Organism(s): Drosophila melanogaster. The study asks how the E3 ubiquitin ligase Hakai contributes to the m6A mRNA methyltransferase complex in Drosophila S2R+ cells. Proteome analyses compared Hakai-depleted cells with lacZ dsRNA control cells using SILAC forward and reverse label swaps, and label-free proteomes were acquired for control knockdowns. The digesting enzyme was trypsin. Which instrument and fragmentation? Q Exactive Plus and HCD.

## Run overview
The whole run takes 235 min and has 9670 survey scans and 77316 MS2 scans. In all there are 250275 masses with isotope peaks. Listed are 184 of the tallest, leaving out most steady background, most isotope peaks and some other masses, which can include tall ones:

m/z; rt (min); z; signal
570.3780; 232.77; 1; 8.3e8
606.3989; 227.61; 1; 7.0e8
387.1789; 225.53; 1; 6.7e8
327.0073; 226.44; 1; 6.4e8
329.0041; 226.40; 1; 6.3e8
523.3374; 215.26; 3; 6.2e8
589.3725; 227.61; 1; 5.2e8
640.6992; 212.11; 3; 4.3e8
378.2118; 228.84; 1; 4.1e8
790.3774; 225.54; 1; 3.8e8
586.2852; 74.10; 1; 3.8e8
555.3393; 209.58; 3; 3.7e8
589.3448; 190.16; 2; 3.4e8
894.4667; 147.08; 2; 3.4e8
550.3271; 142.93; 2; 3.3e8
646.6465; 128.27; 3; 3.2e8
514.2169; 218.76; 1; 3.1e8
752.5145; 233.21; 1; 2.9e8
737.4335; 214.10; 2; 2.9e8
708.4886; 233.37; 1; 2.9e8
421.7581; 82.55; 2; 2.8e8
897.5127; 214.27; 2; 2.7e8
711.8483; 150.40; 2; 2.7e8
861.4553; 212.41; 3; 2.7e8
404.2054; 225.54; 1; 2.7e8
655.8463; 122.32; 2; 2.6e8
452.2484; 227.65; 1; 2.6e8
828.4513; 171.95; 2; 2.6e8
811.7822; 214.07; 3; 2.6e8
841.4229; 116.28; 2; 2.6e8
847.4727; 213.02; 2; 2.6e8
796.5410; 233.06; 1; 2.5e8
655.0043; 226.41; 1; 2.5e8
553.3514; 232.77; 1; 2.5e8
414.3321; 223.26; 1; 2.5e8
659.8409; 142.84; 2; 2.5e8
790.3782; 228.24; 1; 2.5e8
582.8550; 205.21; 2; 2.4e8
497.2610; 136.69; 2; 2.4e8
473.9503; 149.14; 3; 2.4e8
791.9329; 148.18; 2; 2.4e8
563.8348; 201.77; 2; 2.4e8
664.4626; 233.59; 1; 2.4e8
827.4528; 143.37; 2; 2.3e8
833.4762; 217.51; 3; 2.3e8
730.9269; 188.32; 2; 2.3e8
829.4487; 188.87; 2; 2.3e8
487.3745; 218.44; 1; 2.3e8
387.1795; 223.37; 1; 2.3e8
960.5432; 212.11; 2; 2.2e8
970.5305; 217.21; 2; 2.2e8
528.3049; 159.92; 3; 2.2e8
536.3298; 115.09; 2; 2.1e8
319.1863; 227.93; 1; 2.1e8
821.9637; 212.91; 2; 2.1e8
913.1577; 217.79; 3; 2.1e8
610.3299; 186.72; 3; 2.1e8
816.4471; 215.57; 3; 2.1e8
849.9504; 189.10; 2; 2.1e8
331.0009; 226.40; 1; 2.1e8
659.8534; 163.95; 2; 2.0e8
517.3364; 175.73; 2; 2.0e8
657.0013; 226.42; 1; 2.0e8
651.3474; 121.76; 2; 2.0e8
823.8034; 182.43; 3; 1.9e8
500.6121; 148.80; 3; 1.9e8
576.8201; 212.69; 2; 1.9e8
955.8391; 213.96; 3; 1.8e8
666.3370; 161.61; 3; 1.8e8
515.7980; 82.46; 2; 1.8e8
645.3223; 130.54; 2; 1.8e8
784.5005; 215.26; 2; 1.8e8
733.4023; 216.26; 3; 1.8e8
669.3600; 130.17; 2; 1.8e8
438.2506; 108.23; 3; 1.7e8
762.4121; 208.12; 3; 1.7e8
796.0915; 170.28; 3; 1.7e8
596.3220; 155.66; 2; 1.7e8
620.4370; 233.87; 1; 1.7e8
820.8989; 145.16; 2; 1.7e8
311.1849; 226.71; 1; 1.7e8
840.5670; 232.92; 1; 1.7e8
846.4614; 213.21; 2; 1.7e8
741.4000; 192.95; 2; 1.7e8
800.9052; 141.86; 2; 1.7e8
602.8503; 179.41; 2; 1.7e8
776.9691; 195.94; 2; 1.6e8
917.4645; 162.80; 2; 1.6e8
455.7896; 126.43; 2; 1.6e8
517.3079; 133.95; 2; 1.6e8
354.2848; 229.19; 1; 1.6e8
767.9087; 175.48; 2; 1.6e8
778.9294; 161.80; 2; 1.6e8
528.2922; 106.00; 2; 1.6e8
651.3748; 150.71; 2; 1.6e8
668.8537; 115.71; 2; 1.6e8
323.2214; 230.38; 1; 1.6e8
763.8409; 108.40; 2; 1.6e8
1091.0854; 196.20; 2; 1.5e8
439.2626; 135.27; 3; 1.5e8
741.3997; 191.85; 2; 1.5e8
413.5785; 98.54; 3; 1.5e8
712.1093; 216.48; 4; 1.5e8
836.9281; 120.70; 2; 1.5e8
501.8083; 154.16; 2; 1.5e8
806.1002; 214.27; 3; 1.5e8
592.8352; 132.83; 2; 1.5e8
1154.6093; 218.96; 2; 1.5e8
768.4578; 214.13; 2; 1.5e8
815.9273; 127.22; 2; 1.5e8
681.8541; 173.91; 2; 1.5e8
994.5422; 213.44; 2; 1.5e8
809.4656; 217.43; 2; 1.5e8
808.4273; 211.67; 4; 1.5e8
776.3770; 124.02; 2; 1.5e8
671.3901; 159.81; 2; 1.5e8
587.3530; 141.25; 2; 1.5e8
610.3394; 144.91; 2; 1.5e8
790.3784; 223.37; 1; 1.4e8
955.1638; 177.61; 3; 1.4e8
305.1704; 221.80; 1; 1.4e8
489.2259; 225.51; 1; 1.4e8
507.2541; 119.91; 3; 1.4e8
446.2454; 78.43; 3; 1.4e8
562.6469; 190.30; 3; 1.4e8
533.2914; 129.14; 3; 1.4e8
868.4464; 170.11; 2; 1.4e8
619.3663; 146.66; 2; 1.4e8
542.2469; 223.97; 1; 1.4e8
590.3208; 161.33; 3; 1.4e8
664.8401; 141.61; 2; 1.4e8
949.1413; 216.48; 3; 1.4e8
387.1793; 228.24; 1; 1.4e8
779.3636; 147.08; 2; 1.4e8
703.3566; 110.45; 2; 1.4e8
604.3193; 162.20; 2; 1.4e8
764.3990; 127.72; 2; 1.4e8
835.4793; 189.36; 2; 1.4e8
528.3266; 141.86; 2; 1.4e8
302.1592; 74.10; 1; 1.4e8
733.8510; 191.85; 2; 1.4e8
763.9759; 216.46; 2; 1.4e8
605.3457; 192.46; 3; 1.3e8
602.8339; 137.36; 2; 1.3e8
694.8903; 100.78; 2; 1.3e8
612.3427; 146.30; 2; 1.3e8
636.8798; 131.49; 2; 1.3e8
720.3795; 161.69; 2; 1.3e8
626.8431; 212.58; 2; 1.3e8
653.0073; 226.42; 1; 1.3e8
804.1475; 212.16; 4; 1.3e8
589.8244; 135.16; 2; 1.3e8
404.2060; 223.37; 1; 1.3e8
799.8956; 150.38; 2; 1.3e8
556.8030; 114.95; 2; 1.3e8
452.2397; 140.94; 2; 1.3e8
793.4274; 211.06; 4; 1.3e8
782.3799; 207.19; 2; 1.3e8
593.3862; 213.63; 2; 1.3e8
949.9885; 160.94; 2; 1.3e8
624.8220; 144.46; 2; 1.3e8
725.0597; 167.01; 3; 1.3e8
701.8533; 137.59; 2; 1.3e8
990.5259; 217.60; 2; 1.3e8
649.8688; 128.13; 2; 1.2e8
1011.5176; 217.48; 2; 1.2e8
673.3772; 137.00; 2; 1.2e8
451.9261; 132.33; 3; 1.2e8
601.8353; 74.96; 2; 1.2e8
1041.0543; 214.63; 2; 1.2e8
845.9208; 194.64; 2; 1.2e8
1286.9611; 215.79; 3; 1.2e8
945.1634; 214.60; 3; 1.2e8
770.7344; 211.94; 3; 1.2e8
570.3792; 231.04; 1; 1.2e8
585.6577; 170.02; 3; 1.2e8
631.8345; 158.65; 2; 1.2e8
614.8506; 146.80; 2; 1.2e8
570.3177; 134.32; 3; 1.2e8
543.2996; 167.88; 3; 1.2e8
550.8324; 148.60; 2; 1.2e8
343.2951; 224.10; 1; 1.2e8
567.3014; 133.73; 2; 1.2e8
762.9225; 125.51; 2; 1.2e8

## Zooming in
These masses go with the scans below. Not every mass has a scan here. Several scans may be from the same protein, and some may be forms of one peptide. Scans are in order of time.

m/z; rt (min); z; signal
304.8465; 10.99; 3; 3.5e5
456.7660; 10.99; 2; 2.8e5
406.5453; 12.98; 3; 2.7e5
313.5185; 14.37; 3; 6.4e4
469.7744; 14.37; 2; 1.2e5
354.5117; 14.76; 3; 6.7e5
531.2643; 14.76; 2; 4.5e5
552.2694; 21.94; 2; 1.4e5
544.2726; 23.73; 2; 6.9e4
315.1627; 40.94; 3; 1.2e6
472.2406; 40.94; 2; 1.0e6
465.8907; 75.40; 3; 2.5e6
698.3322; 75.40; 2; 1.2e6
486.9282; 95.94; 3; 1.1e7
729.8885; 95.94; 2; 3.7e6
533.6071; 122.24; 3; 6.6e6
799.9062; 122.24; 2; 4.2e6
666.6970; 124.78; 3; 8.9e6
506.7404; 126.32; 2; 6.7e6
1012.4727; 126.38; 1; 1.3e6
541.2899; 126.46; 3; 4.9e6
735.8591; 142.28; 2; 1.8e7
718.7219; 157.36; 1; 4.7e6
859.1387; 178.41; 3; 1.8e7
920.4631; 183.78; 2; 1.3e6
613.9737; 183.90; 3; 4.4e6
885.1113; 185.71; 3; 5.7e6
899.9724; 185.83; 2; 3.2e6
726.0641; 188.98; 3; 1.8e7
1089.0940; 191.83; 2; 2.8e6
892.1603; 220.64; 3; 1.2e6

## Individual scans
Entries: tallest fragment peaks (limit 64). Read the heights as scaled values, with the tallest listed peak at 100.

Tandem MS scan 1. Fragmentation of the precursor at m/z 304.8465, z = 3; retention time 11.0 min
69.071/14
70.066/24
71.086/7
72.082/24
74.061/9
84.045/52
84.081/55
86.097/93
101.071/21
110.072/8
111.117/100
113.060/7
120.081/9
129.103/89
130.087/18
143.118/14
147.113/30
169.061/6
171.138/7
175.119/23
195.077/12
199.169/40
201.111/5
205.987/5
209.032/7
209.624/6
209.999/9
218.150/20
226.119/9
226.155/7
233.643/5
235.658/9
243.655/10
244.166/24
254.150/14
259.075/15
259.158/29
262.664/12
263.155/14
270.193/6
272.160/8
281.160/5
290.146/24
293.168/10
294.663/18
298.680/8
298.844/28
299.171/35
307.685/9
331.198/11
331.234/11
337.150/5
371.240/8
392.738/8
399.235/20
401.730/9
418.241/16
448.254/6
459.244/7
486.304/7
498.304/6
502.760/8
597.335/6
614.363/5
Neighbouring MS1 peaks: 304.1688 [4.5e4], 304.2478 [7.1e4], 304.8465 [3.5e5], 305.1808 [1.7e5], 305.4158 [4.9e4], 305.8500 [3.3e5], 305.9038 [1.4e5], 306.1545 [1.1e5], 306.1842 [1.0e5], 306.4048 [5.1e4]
Marked peaks:
ion	m/z
immonium L/I	86.097
y1-H2O	129.103
immonium K-NH3	84.081
immonium Q-NH3	84.045
b3	299.171
y1	147.113
prec-H2O+++	298.844
y2	244.166
immonium P	70.066
a1	101.071
y1-NH3	130.087
y4++	243.655
y1++	74.061
y5++	307.685
y7++	392.738
y4	486.304
y2-H2O	226.155
b2-NH3	169.061
y5-NH3	597.335
y5	614.363
b3-H2O	281.160
Likeliest peptide: QGIQNKPK - firm, 99%

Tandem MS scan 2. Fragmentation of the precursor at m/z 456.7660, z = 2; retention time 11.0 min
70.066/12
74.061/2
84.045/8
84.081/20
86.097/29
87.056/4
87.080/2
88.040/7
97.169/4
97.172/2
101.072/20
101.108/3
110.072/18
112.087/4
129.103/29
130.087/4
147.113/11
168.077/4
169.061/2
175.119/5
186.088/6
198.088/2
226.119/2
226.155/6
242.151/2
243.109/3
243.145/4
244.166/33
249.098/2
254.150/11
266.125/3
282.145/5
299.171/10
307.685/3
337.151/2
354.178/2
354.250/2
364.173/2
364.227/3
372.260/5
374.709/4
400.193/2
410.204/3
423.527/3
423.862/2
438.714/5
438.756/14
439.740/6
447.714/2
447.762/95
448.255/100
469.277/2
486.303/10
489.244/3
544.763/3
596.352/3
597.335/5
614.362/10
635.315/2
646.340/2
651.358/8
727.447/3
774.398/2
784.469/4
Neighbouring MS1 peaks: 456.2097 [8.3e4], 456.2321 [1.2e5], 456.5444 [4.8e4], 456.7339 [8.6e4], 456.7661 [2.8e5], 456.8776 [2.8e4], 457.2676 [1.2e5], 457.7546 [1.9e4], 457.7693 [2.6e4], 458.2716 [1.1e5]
The same neutral mass as scan 1, in a different charge state and at about the same time. Shared peaks include that scan's b3, y1, y2, y4, y5 and y5++.
Marked peaks:
ion	m/z
prec-NH3++	448.255
prec-H2O++	447.762
y2	244.166
immonium L/I	86.097
y1-H2O	129.103
a1	101.072
immonium K-NH3	84.081
immonium P	70.066
y1	147.113
y4	486.303
y5	614.362
b3	299.171
immonium Q-NH3	84.045
b6-H2O	651.358
b2	186.088
y2-H2O	226.155
y3	372.260
y5-NH3	597.335
b3-NH3	282.145
y1-NH3	130.087
y7	784.469
internal NK	243.145
b7-H2O++	374.709
immonium N	87.056
b2-H2O	168.077
b4-NH3	410.204
y6	727.447
internal QN	243.109
y6++	364.227
y5++	307.685
immonium K	101.108
internal IQ	242.151
y4-NH3	469.277
y3-H2O	354.250
b2-NH3	169.061
Likeliest peptide: QGIQNKPK - firm, 99%

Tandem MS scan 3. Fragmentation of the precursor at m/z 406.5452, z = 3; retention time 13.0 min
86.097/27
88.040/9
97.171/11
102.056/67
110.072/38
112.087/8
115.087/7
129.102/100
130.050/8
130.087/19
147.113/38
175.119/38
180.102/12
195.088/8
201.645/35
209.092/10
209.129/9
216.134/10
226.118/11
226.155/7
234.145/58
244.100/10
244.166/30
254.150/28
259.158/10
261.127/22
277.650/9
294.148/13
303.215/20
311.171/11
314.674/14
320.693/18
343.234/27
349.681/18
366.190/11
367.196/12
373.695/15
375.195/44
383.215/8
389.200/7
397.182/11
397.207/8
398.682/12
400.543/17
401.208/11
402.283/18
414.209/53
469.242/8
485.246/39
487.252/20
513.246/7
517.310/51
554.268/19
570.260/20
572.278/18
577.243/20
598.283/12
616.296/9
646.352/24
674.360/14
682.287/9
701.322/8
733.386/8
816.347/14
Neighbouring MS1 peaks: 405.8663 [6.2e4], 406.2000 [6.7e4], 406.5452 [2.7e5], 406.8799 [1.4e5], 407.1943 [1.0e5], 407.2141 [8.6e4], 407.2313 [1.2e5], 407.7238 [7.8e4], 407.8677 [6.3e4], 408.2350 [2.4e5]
Marked peaks:
ion	m/z
immonium E	102.056
b4	414.209
y4	517.310
b5	485.246
y1	175.119
y3++	201.645
y5	646.352
y2	303.215
b6-H2O	554.268
b6	572.278
y3	402.283
prec-H2O+++	400.543
y5-H2O++	314.674
b8	816.347
y6++	367.196
b4-NH3	397.182
y4++	259.158
immonium D	88.040
y6	733.386
immonium R-NH3	112.087
b7	701.322
Likeliest peptide: RAADASEDVKR - firm, 99%

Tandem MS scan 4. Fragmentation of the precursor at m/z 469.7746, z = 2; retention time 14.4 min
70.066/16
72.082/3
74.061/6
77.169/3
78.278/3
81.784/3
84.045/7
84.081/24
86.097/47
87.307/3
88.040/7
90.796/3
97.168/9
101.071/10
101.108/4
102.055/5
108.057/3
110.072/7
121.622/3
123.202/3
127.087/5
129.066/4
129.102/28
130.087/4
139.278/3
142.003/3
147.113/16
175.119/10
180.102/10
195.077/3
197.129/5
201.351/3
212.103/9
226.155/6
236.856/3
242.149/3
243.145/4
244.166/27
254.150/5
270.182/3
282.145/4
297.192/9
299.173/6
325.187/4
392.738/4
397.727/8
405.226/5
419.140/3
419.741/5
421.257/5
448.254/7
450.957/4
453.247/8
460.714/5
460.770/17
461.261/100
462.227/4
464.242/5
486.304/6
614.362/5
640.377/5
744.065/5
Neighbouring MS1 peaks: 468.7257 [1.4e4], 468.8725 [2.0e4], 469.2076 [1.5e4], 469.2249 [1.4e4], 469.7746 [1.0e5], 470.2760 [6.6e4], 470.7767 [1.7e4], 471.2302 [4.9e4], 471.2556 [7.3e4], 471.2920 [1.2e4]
Compared with scan 1, the neutral mass is about 26.02 Da heavier. Shared peaks include that scan's y1, y2, y4, y5 and y7++. Shifted by that mass: that scan's b3 to 325.187.
Marked peaks:
ion	m/z
prec-NH3++	461.261
immonium L/I	86.097
y1-H2O	129.102
y2	244.166
immonium K-NH3	84.081
prec-H2O++	460.770
immonium P	70.066
y1	147.113
immonium Q	101.071
b2	212.103
a3	297.192
b4	453.247
immonium Q-NH3	84.045
y4	486.304
y5-NH3++	299.173
y2-H2O	226.155
a1	127.087
y5	614.362
internal NK	243.145
y1-NH3	130.087
b3	325.187
y7++	392.738
immonium K	101.108
internal IQ	242.149
b2-NH3	195.077
Likeliest peptide: [+26.0157]-QGIQNKPK - good, 90%

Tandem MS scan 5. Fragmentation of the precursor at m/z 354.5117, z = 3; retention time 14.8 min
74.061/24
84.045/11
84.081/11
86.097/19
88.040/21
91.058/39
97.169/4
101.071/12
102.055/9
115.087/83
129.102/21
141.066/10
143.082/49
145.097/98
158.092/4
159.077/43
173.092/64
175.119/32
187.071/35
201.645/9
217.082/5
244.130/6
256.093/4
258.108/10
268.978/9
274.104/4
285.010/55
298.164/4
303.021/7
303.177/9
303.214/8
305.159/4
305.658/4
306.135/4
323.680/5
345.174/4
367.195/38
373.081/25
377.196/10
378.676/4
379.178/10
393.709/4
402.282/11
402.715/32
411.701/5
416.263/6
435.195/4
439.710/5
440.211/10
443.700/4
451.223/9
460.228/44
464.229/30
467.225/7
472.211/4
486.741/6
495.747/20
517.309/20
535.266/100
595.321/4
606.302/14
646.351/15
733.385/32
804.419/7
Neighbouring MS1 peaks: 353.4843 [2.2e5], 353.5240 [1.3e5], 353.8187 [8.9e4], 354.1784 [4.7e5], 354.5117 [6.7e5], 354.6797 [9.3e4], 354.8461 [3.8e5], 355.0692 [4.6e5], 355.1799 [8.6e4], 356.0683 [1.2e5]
Compared with scan 3, this peptide measures about 156.10 Da lighter. The peaks in common include that scan's y1, y2, y3, y3++, y4, y5, y6 and y6++. Shifted by that mass: that scan's b4 to 258.108 (b3 here).
Marked peaks:
ion	m/z
a2	115.087
b2	143.082
y8++	460.228
y6++	367.195
y1	175.119
y7++	402.715
y6	733.385
immonium D	88.040
y9++	495.747
y4	517.309
y5	646.351
y3	402.282
immonium E-H2O	84.045
immonium K-NH3	84.081
b3	258.108
y8-H2O++	451.223
immonium E	102.055
y3++	201.645
y2	303.214
y7	804.419
y9-H2O++	486.741
y5++	323.680
internal DAS-H2O	256.093
y7-H2O++	393.709
internal DAS	274.104
y1-NH3	158.092
Likeliest peptide: AADASEDVKR - firm, 99%

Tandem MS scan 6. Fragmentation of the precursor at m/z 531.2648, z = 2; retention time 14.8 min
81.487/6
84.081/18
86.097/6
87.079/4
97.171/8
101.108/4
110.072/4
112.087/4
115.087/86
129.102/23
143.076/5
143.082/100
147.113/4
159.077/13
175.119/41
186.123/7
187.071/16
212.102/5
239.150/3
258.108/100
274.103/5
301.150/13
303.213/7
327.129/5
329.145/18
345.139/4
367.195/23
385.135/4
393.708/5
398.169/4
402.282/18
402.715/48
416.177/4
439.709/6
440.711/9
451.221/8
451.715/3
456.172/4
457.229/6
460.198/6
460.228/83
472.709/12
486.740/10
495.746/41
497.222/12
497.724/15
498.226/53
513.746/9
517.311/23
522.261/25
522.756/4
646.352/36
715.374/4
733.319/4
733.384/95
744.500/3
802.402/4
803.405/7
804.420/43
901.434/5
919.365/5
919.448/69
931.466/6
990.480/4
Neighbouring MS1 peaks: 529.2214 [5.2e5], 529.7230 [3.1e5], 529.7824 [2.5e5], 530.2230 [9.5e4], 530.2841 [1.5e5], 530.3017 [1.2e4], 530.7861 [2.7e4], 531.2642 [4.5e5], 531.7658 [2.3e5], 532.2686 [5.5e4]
The same neutral mass as scan 5, at another charge and at about the same time. Recurring here: that scan's y4, y5, y6, y6++, y7, y7++, y8++ and y9++.
Marked peaks:
ion	m/z
b3	258.108
b2	143.082
y6	733.384
a2	115.087
y8++	460.228
y8	919.448
y7++	402.715
y7	804.420
y9++	495.746
y1	175.119
y5	646.352
prec-H2O++	522.261
y6++	367.195
y4	517.311
immonium K-NH3	84.081
y3	402.282
b4	329.145
internal AD	187.071
a4	301.150
internal AS	159.077
y9-H2O++	486.740
y8-H2O++	451.221
y2	303.213
y8-H2O	901.434
y7-H2O++	393.708
internal DAS	274.103
immonium K	101.108
y9	990.480
prec-NH3++	522.756
internal ADAS	345.139
y6-H2O	715.374
b5	416.177
immonium R-NH3	112.087
b5-H2O	398.169
y8-NH3++	451.715
Likeliest peptide: AADASEDVKR - firm, 99%

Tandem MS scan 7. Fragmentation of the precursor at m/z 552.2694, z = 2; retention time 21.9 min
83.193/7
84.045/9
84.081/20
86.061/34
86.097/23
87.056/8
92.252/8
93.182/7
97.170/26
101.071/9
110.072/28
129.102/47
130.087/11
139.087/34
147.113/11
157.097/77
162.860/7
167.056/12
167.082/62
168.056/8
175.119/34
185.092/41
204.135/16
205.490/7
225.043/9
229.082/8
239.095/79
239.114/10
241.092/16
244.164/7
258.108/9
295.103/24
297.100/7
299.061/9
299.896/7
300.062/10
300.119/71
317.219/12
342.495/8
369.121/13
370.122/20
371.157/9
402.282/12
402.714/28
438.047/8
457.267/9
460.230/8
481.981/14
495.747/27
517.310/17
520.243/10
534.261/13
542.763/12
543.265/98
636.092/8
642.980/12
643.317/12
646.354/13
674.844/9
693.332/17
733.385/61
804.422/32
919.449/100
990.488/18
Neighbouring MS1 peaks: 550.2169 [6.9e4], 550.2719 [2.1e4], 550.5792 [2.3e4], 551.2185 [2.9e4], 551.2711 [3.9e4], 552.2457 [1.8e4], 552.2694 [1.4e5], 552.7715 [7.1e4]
Against scan 6, this peptide measures about 42.01 Da heavier. Shared peaks include that scan's y5, y6, y7, y7++, y8, y8++, y9 and y9++. Moved by the same mass: scan 6's b2 to 185.092, b3 to 300.119, b4 to 371.157.
Marked peaks:
ion	m/z
y8	919.449
prec-H2O++	543.265
a2	157.097
b3	300.119
b2-H2O	167.082
y6	733.385
b2	185.092
a1	86.061
y1	175.119
y7	804.422
y7++	402.714
y9++	495.747
immonium K-NH3	84.081
y9	990.488
y4	517.310
y5	646.354
y3	402.282
b4	371.157
immonium E-H2O	84.045
internal ADA	258.108
y8++	460.230
Likeliest peptide: [+42.0106]-AADASEDVKR - fair, 80%

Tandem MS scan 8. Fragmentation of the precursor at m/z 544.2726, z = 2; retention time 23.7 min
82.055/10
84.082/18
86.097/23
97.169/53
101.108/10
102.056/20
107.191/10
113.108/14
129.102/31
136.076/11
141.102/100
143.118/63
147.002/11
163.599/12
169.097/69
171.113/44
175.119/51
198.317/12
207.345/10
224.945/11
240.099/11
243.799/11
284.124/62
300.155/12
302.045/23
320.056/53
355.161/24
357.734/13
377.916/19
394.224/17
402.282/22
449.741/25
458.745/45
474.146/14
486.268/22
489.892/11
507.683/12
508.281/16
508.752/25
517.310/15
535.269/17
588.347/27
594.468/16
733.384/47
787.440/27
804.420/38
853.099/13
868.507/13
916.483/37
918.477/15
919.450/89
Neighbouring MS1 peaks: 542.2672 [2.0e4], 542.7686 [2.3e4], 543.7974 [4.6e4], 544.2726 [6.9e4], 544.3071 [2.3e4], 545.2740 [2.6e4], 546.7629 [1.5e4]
Relative to scan 6, this peptide measures about 26.02 Da heavier. Recurring here: that scan's y1, y3, y4, y6, y7 and y8. Moved by the same mass: that scan's b2 to 169.097, b3 to 284.124, b4 to 355.161.
Marked peaks:
ion	m/z
a2	141.102
y8	919.450
b2	169.097
b3	284.124
y1	175.119
y6	733.384
y7	804.420
b4	355.161
y3	402.282
immonium E	102.056
immonium K-NH3	84.082
prec-H2O++	535.269
y4	517.310
immonium K	101.108
Likeliest peptide: [+26.0157]-AADASEDVKR - tentative, 60%

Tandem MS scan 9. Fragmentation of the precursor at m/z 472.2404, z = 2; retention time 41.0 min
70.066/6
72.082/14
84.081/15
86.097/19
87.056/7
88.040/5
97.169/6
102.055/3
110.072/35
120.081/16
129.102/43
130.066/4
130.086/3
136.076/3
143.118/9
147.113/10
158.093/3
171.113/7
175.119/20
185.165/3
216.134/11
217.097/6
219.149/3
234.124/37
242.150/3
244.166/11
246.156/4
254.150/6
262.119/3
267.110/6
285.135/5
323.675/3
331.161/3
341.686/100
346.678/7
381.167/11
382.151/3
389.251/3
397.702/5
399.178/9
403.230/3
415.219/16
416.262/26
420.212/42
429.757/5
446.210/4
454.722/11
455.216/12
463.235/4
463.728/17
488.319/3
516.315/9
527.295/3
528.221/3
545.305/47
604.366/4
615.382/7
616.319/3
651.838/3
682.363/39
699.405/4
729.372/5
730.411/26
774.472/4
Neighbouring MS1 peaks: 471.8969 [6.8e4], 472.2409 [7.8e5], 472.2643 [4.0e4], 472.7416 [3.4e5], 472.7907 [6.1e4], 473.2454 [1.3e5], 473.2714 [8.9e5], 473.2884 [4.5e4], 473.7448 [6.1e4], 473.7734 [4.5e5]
Marked peaks:
ion	m/z
y6++	341.686
y5	545.305
y6	682.363
a2	234.124
immonium H	110.072
y4	416.262
y1	175.119
immonium L/I	86.097
prec-NH3++	463.728
y7++	415.219
immonium F	120.081
b3-H2O	381.167
b3	399.178
internal GL-CO	143.118
internal GL	171.113
a1	87.056
internal HE	267.110
internal FH	285.135
y2	246.156
prec-H2O++	463.235
b4	528.221
y1-NH3	158.093
internal GLA	242.150
y5-H2O	527.295
b2	262.119
b3-NH3	382.151
immonium E	102.055
Likeliest peptide: NFHEGLAR - firm, 99%

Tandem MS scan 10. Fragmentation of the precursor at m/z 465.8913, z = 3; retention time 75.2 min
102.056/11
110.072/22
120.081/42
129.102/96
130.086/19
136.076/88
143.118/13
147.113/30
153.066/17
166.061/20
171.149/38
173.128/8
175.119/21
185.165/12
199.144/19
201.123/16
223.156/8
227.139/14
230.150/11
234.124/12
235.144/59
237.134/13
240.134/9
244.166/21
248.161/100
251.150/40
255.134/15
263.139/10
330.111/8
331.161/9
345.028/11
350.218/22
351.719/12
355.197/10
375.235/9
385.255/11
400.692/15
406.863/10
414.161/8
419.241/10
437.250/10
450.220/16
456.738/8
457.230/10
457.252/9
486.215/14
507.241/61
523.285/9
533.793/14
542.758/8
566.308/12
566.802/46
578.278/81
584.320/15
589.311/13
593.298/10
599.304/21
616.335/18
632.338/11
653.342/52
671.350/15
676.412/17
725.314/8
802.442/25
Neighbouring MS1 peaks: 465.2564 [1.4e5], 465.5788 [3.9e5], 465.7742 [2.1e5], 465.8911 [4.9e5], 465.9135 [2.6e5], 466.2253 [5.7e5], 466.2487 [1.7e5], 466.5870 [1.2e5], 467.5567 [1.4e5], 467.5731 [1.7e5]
Marked peaks:
ion	m/z
y2	248.161
y1-H2O	129.102
y6	578.278
y5	507.241
b6-H2O	653.342
immonium F	120.081
b2	251.150
y1	147.113
immonium H	110.072
b3	350.218
y1-NH3	130.086
y4	450.220
b6	671.350
b5	584.320
b7-H2O++	400.692
internal HV	237.134
b5-H2O	566.308
y2-H2O	230.150
b4	437.250
b4-H2O	419.241
a2	223.156
y7	725.314
Likeliest peptide: IHVSFSM[+15.9949]AGSDTK - firm, 99%

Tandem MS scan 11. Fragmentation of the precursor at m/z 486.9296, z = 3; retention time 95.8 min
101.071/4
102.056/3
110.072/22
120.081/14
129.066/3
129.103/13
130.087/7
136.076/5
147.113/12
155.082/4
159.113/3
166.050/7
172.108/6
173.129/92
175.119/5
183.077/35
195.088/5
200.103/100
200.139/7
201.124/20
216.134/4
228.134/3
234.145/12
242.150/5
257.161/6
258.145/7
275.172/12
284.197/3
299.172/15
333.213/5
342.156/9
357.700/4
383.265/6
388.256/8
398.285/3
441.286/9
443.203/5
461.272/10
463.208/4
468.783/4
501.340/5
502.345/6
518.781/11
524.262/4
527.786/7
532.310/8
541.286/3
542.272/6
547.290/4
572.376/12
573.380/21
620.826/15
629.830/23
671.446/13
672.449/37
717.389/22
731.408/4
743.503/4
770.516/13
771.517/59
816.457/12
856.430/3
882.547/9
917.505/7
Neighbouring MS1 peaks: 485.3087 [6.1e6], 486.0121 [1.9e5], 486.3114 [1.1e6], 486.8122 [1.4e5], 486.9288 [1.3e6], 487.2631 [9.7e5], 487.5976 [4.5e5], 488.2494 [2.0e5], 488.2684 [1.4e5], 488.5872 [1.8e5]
Marked peaks:
ion	m/z
internal GAA	200.103
a2	173.129
y14++	629.830
immonium H	110.072
y9	717.389
b2	201.124
internal AGAV	299.172
y14-H2O++	620.826
immonium F	120.081
y1-H2O	129.103
y2	234.145
y10	816.457
y1	147.113
y12-H2O++	518.781
y5	461.272
internal FGH	342.156
y6	532.310
y12++	527.786
y6-NH3++	258.145
y11	917.505
y1-NH3	130.087
b5	542.272
internal GH	195.088
internal FGHT	443.203
y3	333.213
internal GA-CO	101.071
y13-H2O++	547.290
b5-H2O	524.262
y2-H2O	216.134
b9	856.430
internal GA	129.066
internal GAV	228.134
Likeliest peptide: SLFGHTVGGAAGAVSK - firm, 99%

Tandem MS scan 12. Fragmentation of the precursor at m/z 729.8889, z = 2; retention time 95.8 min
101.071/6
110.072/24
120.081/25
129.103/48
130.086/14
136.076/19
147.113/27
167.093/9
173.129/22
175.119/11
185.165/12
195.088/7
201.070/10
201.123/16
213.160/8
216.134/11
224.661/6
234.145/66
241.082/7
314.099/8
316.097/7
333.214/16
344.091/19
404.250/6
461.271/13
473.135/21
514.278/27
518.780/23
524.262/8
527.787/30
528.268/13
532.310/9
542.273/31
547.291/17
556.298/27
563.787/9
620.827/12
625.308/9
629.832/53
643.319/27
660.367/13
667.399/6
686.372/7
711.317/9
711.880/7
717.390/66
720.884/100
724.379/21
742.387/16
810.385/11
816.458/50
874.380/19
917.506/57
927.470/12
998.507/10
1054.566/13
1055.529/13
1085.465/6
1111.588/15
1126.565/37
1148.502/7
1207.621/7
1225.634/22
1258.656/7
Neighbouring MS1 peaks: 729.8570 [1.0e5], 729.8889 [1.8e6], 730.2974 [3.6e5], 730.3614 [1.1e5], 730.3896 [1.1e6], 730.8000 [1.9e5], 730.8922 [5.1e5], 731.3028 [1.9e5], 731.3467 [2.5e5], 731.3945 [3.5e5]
Same neutral mass as scan 11, at another charge and at about the same time. Recurring here: that scan's y3, y5, y6, y9, y10, y11, y12++ and y14++.
Marked peaks:
ion	m/z
prec-H2O++	720.884
y2	234.145
y9	717.390
y11	917.506
y14++	629.832
y10	816.458
y1-H2O	129.103
b13	1126.565
b5	542.273
y12++	527.787
a5	514.278
b6	643.319
y13++	556.298
y1	147.113
immonium F	120.081
immonium H	110.072
y12-H2O++	518.780
a2	173.129
b14	1225.634
b7-H2O	724.379
y13-H2O++	547.291
b2	201.123
y3	333.214
b7	742.387
y13	1111.588
y1-NH3	130.086
y8	660.367
y12	1054.566
y5	461.271
b12++	528.268
b12	1055.529
y14-H2O++	620.827
b10	927.470
y2-H2O	216.134
b11	998.507
b13++	563.787
y6	532.310
b6-H2O	625.308
internal GH-CO	167.093
b5-H2O	524.262
y14	1258.656
y15++	686.372
internal GH	195.088
b14-H2O	1207.621
y4	404.250
Likeliest peptide: SLFGHTVGGAAGAVSK - firm, 99%

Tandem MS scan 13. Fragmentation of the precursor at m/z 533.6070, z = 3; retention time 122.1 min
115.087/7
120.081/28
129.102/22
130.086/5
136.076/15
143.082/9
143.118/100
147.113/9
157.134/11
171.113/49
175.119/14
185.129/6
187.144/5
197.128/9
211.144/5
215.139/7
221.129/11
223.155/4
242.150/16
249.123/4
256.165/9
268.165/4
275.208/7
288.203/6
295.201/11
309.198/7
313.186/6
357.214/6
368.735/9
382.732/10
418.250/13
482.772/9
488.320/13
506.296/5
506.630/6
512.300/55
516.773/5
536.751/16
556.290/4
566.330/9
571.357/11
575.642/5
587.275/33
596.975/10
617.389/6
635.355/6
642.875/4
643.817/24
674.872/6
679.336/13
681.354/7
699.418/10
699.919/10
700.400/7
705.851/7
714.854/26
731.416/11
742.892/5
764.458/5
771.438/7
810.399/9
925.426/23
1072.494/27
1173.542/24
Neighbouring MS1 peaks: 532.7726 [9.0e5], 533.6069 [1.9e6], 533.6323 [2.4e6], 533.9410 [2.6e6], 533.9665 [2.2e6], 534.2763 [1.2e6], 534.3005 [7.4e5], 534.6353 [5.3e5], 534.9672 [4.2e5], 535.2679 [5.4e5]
Marked peaks:
ion	m/z
a2	143.118
b2	171.113
y9++	587.275
immonium F	120.081
y8	1072.494
y12++	714.854
y9	1173.542
y10++	643.817
y7	925.426
y1-H2O	129.102
b3	242.150
y8++	536.751
immonium Y	136.076
y11++	679.336
internal LA-CO	157.134
internal TF-CO	221.129
y1	147.113
internal LAA	256.165
y6	810.399
internal AA	143.082
y4	566.330
internal LT-H2O	197.128
internal LT	215.139
y2	275.208
y12-H2O++	705.851
internal AA-CO	115.087
y5	681.354
internal LA	185.129
internal AALT	357.214
b4	313.186
y1-NH3	130.086
internal LT-CO	187.144
internal TF	249.123
Likeliest peptide: GLAALTFDEDYQKK - firm, 99%

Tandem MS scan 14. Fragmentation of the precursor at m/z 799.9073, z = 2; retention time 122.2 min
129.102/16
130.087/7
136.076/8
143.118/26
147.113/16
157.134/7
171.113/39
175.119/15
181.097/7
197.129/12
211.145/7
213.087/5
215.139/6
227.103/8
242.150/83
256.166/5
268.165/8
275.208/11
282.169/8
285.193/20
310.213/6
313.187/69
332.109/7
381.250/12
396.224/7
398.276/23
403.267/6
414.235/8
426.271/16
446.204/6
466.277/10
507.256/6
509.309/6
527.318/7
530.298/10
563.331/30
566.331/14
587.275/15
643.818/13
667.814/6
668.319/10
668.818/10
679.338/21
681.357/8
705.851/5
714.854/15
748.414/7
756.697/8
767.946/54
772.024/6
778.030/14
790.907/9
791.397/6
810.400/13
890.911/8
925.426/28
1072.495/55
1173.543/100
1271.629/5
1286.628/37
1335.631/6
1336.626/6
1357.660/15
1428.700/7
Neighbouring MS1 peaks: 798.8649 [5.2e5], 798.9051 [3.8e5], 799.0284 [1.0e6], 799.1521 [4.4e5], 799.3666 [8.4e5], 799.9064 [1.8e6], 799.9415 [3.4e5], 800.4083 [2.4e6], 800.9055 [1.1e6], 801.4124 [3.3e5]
Same neutral mass as scan 13, in a different charge state and at about the same time. Recurring here: that scan's y6, y7, y8, y9, y9++, y10++, y11++ and y12++.
Marked peaks:
ion	m/z
y9	1173.543
b3	242.150
b4	313.187
y8	1072.495
b2	171.113
y10	1286.628
y7	925.426
a2	143.118
a5	398.276
y11++	679.338
a4	285.193
y1-H2O	129.102
y1	147.113
b5	426.271
y9++	587.275
y11	1357.660
y12++	714.854
y4	566.331
y10++	643.818
y6	810.400
internal LT-H2O	197.129
y2	275.208
prec-H2O++	790.907
immonium Y	136.076
y5	681.357
y1-NH3	130.087
b6	527.318
y12	1428.700
internal LT	215.139
prec-NH3++	791.397
y3	403.267
b6-H2O	509.309
y12-H2O++	705.851
internal LAA	256.166
Likeliest peptide: GLAALTFDEDYQKK - firm, 99%

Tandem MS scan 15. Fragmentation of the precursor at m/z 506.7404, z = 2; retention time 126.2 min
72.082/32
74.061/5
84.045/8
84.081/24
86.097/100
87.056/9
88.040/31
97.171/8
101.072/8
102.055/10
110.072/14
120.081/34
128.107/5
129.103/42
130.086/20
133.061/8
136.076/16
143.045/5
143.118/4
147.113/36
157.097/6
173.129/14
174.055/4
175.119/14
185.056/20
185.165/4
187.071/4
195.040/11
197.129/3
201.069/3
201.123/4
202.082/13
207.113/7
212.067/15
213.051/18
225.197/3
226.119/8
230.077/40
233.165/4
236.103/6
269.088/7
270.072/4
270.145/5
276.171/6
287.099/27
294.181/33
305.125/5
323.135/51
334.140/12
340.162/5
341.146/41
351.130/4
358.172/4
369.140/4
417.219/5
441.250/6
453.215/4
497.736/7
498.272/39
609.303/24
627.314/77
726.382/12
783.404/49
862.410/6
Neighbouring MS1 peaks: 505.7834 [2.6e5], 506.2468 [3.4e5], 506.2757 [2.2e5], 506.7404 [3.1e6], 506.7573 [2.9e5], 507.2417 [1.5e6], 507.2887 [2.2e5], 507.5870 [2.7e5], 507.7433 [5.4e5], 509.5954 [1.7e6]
Marked peaks:
ion	m/z
y5	627.314
y7	783.404
y1-H2O	129.103
b2	230.077
y4	498.272
y1	147.113
immonium F	120.081
y2	294.181
immonium V	72.082
a1	88.040
b3	287.099
y5-H2O	609.303
immonium K-NH3	84.081
y1-NH3	130.086
b2-NH3	213.051
b2-H2O	212.067
a2	202.082
y6	726.382
internal EGF	334.140
immonium E	102.055
immonium N	87.056
immonium E-H2O	84.045
b3-H2O	269.088
prec-H2O++	497.736
y2-H2O	276.171
internal GV	157.097
y3	441.250
b3-NH3	270.072
b4-NH3	369.140
internal EG	187.071
Likeliest peptide: DNGVEGFFK - firm, 99%

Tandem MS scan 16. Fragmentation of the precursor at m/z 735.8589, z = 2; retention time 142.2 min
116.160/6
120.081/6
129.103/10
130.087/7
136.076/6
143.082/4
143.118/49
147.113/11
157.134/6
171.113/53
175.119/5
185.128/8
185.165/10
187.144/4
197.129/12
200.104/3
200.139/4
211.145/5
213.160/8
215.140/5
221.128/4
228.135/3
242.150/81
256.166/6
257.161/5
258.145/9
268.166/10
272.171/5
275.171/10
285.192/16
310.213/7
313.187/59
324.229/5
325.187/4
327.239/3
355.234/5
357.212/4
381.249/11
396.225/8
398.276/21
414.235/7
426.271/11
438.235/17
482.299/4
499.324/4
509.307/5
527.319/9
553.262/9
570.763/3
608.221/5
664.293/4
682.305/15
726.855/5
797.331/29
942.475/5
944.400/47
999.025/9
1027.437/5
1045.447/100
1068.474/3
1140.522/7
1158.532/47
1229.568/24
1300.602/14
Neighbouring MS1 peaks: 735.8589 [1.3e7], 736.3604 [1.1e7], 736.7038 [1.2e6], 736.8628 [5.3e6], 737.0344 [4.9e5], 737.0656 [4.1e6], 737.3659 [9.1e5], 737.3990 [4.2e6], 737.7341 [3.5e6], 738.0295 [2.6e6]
Against scan 13, the neutral mass is about 128.10 Da lighter. The peaks in common include scan 13's b2, b3, b4 and y1. Shifted by that mass: that scan's y4 to 438.235 (y3 here), y5 to 553.262 (y4 here), y6 to 682.305 (y5 here), y7 to 797.331 (y6 here), y8 to 944.400 (y7 here).
Marked peaks:
ion	m/z
y8	1045.447
b3	242.150
b4	313.187
b2	171.113
a2	143.118
y9	1158.532
y7	944.400
y6	797.331
y10	1229.568
a5	398.276
y3	438.235
a4	285.192
y5	682.305
y11	1300.602
internal LT-H2O	197.129
y1	147.113
b5	426.271
y1-H2O	129.103
y2	275.171
y4	553.262
b6	527.319
y2-NH3	258.145
internal LA	185.128
y9-H2O	1140.522
y1-NH3	130.087
immonium Y	136.076
internal LA-CO	157.134
internal LAA	256.166
immonium F	120.081
b6-H2O	509.307
prec-H2O++	726.855
y8-H2O	1027.437
internal LT	215.140
y2-H2O	257.161
internal AA	143.082
internal LT-CO	187.144
internal AALT	357.212
y5-H2O	664.293
a6	499.324
y9-H2O++	570.763
Likeliest peptide: GLAALTFDEDYQK - firm, 99%

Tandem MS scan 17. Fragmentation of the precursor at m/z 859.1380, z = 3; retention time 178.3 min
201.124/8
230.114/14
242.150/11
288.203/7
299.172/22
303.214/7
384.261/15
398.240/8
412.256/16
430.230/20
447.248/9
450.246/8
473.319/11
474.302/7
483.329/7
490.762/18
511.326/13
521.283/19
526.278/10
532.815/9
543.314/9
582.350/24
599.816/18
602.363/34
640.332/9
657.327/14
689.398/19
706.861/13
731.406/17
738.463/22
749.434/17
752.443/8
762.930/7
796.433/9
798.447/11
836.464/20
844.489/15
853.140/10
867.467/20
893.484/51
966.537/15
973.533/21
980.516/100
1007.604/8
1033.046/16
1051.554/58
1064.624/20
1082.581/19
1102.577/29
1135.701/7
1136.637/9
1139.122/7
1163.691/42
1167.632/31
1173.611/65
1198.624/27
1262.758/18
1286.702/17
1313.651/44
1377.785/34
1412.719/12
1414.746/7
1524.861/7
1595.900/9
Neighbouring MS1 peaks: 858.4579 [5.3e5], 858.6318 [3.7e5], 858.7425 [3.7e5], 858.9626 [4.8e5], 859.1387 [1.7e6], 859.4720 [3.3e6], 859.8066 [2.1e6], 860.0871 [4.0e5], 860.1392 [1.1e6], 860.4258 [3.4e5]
Marked peaks:
ion	m/z
y9	980.516
y10	1051.554
y8	893.484
y12	1313.651
b13	1163.691
y5	602.363
b15	1377.785
y23++	1167.632
y11	1198.624
b4	299.172
b8	738.463
y7	836.464
b12	1064.624
y21++	1082.581
b15++	689.398
y9++	490.762
y11++	599.816
b14	1262.758
y6	749.434
y20++	1033.046
b5	412.256
a5	384.261
y12++	657.327
internal TAG	230.114
b6	511.326
y13++	706.861
y13	1412.719
b3	242.150
y4	473.319
b17++	798.447
y10++	526.278
prec-H2O+++	853.140
y8++	447.248
b12++	532.815
b17	1595.900
b11	1007.604
b16	1524.861
y22++	1139.122
b16++	762.930
a6	483.329
a13	1135.701
y2	303.214
Likeliest peptide: GAIGLVARPTAGVVDFASGSFEAVKR - firm, 99%

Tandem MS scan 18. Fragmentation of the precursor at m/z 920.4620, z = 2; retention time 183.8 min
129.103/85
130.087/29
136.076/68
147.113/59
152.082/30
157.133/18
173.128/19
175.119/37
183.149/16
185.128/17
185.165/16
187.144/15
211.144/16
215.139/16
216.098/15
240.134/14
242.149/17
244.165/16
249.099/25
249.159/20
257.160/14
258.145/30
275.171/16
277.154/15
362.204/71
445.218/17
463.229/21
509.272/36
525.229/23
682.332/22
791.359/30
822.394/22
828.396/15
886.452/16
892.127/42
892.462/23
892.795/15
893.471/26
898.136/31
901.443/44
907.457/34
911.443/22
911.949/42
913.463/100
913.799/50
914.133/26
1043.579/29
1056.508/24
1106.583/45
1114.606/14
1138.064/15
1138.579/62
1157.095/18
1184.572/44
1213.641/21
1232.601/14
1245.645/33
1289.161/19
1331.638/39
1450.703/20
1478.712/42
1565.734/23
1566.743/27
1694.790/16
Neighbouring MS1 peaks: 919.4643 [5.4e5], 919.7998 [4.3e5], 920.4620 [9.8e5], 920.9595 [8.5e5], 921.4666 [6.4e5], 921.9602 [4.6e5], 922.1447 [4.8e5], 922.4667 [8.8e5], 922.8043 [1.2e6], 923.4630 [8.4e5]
Marked peaks:
ion	m/z
y1-H2O	129.103
y3	362.204
immonium Y	136.076
y1	147.113
b9	1184.572
prec-NH3++	911.949
b11	1478.712
b10	1331.638
y4	509.272
y2-NH3	258.145
y1-NH3	130.087
b12 isotope	1566.743
b8	1056.508
b12	1565.734
prec-H2O++	911.443
a11	1450.703
a2	157.133
b2	185.128
y2	275.171
y12++	828.396
y9	1232.601
y2-H2O	257.160
Likeliest peptide: LAFFEREYQFFSQK - good, 90%

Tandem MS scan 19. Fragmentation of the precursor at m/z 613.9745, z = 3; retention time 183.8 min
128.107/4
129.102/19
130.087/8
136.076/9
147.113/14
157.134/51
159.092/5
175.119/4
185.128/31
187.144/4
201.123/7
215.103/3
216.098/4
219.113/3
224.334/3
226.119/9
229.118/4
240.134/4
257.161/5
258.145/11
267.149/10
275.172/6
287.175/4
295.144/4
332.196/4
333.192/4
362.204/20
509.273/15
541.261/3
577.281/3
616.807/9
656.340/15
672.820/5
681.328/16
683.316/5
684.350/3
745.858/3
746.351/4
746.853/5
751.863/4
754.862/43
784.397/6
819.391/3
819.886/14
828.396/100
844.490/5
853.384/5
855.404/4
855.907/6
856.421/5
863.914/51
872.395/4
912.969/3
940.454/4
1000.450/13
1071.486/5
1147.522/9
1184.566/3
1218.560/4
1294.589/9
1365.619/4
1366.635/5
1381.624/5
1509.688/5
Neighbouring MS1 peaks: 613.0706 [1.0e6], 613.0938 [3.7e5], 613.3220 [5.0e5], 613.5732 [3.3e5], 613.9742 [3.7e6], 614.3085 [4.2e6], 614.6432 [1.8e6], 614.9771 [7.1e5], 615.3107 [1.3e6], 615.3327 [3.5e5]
The same neutral mass as scan 18, in a different charge state and at about the same time. Recurring here: scan 18's b2, b9, y1, y2, y3, y4 and y12++.
Marked peaks:
ion	m/z
y12++	828.396
a2	157.134
y13++	863.914
y11++	754.862
b2	185.128
y3	362.204
y1-H2O	129.102
y10++	681.328
y4	509.273
y5	656.340
y1	147.113
y12-NH3++	819.886
y2-NH3	258.145
internal FF-CO	267.149
y9++	616.807
immonium Y	136.076
y1-NH3	130.087
y2	275.172
y13-NH3++ isotope	855.907
y6	784.397
y2-H2O	257.161
y10-NH3++	672.820
y11-NH3++ isotope	746.853
internal FF	295.144
b3	332.196
y11-NH3++	746.351
y13-NH3++	855.404
internal SQ	216.098
y11-H2O++	745.858
y12-H2O++	819.391
b9	1184.566
internal AF	219.113
Likeliest peptide: LAFFEREYQFFSQK - firm, 99%

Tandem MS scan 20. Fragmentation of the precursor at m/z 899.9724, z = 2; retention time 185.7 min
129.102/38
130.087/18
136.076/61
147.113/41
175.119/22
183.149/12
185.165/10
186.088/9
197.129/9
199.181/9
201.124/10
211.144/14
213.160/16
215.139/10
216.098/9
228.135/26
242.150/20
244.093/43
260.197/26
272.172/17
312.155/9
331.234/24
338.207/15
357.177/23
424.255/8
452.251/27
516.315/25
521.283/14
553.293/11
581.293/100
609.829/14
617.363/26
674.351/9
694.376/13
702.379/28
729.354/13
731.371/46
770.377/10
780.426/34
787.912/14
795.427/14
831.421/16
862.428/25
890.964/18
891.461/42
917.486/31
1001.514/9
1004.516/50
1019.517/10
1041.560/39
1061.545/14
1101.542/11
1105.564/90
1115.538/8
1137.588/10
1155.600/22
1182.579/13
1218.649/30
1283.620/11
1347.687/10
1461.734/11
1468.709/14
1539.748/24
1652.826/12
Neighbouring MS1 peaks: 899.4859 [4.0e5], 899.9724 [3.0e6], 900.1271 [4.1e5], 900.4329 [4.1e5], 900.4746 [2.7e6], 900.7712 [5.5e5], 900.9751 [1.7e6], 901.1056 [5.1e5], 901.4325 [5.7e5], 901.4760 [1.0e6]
Marked peaks:
ion	m/z
b5	581.293
y10	1105.564
immonium Y	136.076
y9	1004.516
y13++	731.371
internal NE	244.093
prec-NH3++	891.461
y1	147.113
y1-H2O	129.102
y7	780.426
y8	917.486
y11	1218.649
b4	452.251
internal IN	228.135
y2	260.197
y6	617.363
y5	516.315
y3	331.234
b14	1539.748
internal INE	357.177
y1-NH3	130.087
prec-H2O++	890.964
b3	338.207
y11++	609.829
y14++	787.912
b13	1468.709
b7	795.427
b6	694.376
b10	1182.579
b15	1652.826
b11	1283.620
y13	1461.734
b9	1019.517
b14++	770.377
internal IT	215.139
y12	1347.687
b9-H2O	1001.514
a2	197.129
y12++	674.351
internal NE-CO	216.098
internal GQ	186.088
a4	424.255
Likeliest peptide: [-17.0265]-QLINEITSHYTGQALK - firm, 99%

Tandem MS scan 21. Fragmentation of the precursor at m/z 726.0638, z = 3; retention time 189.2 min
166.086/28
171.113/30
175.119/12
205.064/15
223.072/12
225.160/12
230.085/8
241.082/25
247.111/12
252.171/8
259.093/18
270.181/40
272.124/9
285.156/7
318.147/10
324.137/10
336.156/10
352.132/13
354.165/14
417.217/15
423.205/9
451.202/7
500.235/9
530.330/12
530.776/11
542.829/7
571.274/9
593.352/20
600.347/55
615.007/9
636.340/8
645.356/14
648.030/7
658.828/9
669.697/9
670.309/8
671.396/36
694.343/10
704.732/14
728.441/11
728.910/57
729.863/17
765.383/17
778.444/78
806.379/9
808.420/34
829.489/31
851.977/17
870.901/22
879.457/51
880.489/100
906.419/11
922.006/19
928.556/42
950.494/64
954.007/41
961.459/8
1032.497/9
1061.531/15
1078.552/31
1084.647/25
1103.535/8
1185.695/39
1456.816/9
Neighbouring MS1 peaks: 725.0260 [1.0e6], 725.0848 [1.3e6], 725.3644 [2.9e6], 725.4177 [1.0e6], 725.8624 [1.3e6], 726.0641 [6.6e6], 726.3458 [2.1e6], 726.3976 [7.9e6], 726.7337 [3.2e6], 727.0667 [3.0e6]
Marked peaks:
ion	m/z
y18++	880.489
y16++	778.444
y15++	728.910
y6	600.347
y9	928.556
y19++	954.007
b3	270.181
y12	1185.695
y14++	671.396
y8	829.489
b2	171.113
y11	1084.647
y12++	593.352
y19-CH4SO++	922.006
y17++	851.977
internal M[+15.9949]G	205.064
b4	417.217
prec-CH4SO+++	704.732
internal M[+15.9949]GF	352.132
y1	175.119
internal VM[+15.9949]	247.111
y7	728.441
y15	1456.816
internal VDG	272.124
b3-H2O	252.171
y19+++	636.340
internal VM[+15.9949]GF	451.202
y11++	542.829
Likeliest peptide: GLVM[+15.9949]GFVDGVTGVVTKPVTGAR - firm, 99%

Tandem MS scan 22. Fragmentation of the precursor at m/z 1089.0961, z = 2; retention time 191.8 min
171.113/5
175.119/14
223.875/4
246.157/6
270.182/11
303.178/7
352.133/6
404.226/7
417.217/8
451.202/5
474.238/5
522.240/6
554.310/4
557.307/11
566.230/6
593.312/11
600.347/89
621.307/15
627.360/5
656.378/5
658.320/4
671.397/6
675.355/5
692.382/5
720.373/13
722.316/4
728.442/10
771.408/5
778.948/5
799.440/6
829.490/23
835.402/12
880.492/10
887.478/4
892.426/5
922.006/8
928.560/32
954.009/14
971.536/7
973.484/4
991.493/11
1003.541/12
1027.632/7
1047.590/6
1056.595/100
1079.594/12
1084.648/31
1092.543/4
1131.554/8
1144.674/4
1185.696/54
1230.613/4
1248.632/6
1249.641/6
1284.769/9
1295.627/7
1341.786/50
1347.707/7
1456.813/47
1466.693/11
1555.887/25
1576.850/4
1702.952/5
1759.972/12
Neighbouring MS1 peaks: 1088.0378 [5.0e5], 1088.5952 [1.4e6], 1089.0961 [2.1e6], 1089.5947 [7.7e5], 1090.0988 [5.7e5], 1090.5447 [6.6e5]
Marked peaks:
ion	m/z
prec-CH4SO++	1056.595
y6	600.347
y12	1185.696
y14	1341.786
y15	1456.813
y9	928.560
y11	1084.648
y16	1555.887
y8	829.490
b6	621.307
y1	175.119
y19++	954.009
b7	720.373
b8	835.402
prec-H2O++	1079.594
y20++	1003.541
y18	1759.972
b3	270.182
b10	991.493
b6-CH4SO	557.307
a6	593.312
y18++	880.492
y7	728.442
y13	1284.769
y19-CH4SO++	922.006
b4	417.217
b12-H2O	1131.554
b14	1347.707
y4	404.226
y10	1027.632
y3	303.178
y14++	671.397
b13 isotope	1249.641
b13	1248.632
y2	246.157
internal M[+15.9949]GF	352.133
b9	892.426
y17	1702.952
internal VM[+15.9949]GF	451.202
b8-CH4SO	771.408
b2	171.113
b5	474.238
b7-CH4SO	656.378
a7	692.382
b16	1576.850
b11	1092.543
b13-H2O	1230.613
b10-H2O	973.484
Likeliest peptide: GLVM[+15.9949]GFVDGVTGVVTKPVTGAR with an M+1 precursor - firm, 99%

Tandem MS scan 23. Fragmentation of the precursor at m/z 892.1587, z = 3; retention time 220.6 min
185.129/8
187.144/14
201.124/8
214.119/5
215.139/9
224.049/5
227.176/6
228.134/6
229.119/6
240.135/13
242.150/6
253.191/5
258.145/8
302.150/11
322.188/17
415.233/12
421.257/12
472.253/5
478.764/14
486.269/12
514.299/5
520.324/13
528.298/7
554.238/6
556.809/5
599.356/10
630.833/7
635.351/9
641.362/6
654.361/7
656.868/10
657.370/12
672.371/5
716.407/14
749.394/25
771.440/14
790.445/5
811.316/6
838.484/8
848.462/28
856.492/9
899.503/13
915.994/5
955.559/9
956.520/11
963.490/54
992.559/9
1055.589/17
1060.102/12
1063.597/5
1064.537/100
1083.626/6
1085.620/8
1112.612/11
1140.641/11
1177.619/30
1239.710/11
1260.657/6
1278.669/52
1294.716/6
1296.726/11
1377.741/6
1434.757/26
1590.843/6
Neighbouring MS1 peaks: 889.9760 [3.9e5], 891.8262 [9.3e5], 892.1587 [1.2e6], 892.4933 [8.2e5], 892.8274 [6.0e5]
Marked peaks:
ion	m/z
y9	1064.537
y8	963.490
y11	1278.669
y10	1177.619
y7	848.462
y13	1434.757
y6	749.394
y2	322.188
internal TL-CO	187.144
internal LGS-H2O	240.135
y4	520.324
y3	421.257
internal LPGF	415.233
b5	486.269
b13	1239.710
internal PGF	302.150
b14	1296.726
b12	1140.641
b6	599.356
b9	856.492
y5	635.351
b10	955.559
internal TL	215.139
internal LGS	258.145
internal SL	201.124
b2	185.129
b9-H2O	838.484
y11-H2O++	630.833
y11-H2O	1260.657
internal VQ	228.134
y15	1590.843
b11	1083.626
y12	1377.741
internal PGFLG	472.253
internal VN	214.119
Likeliest peptide: ALPGFLGSLVQGVGVTLTDVNDVVFR with an M+1 precursor - firm, 99%

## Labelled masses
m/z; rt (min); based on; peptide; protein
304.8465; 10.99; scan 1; QGIQNKPK; Vps13
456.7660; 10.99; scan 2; QGIQNKPK; Vps13
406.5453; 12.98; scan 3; RAADASEDVKR; Vps13
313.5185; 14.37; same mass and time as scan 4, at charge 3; [+26.0157]-QGIQNKPK; Vps13
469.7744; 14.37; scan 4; [+26.0157]-QGIQNKPK; Vps13
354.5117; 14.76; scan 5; AADASEDVKR; Vps13
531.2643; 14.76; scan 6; AADASEDVKR; Vps13
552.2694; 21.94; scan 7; [+42.0106]-AADASEDVKR (uncertain); Vps13, if the peptide is right
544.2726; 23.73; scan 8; [+26.0157]-AADASEDVKR (uncertain); Vps13, if the peptide is right
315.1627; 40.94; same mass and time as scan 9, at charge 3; NFHEGLAR; Vps13
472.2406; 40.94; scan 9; NFHEGLAR; Vps13
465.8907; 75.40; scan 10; IHVSFSM[+15.9949]AGSDTK; Vps13
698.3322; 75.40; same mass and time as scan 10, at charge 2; IHVSFSM[+15.9949]AGSDTK; Vps13
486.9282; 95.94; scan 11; SLFGHTVGGAAGAVSK; Vps13
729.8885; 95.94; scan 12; SLFGHTVGGAAGAVSK; Vps13
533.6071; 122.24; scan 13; GLAALTFDEDYQKK; Vps13
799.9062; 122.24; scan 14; GLAALTFDEDYQKK; Vps13
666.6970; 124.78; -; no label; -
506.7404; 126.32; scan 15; DNGVEGFFK; Vps13
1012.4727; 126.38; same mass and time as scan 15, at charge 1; DNGVEGFFK; Vps13
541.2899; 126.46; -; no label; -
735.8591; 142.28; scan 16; GLAALTFDEDYQK; Vps13
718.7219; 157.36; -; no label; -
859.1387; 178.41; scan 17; GAIGLVARPTAGVVDFASGSFEAVKR; Vps13
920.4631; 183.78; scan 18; LAFFEREYQFFSQK; Vps13
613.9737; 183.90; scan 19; LAFFEREYQFFSQK; Vps13
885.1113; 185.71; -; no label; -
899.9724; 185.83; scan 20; [-17.0265]-QLINEITSHYTGQALK; Vps13
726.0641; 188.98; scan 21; GLVM[+15.9949]GFVDGVTGVVTKPVTGAR; Vps13
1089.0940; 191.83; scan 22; GLVM[+15.9949]GFVDGVTGVVTKPVTGAR with an M+1 precursor; Vps13
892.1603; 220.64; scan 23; ALPGFLGSLVQGVGVTLTDVNDVVFR with an M+1 precursor; Vps13

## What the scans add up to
- Scans 1, 2, 3, 4, 5, 6, 9, 10, 11, 12, 13, 14, 15, 16, 17, 18, 19, 20, 21, 22 and 23: 14 peptides of Intermembrane lipid transfer protein Vps13 (Vps13, A1Z713). These scans cover residues 2917-2985, 3039-3054, 3062-3075, 3078-3093, 3097-3127 and 3132-3167 of its 3321 residues. Scans 7 and 8 may belong here too.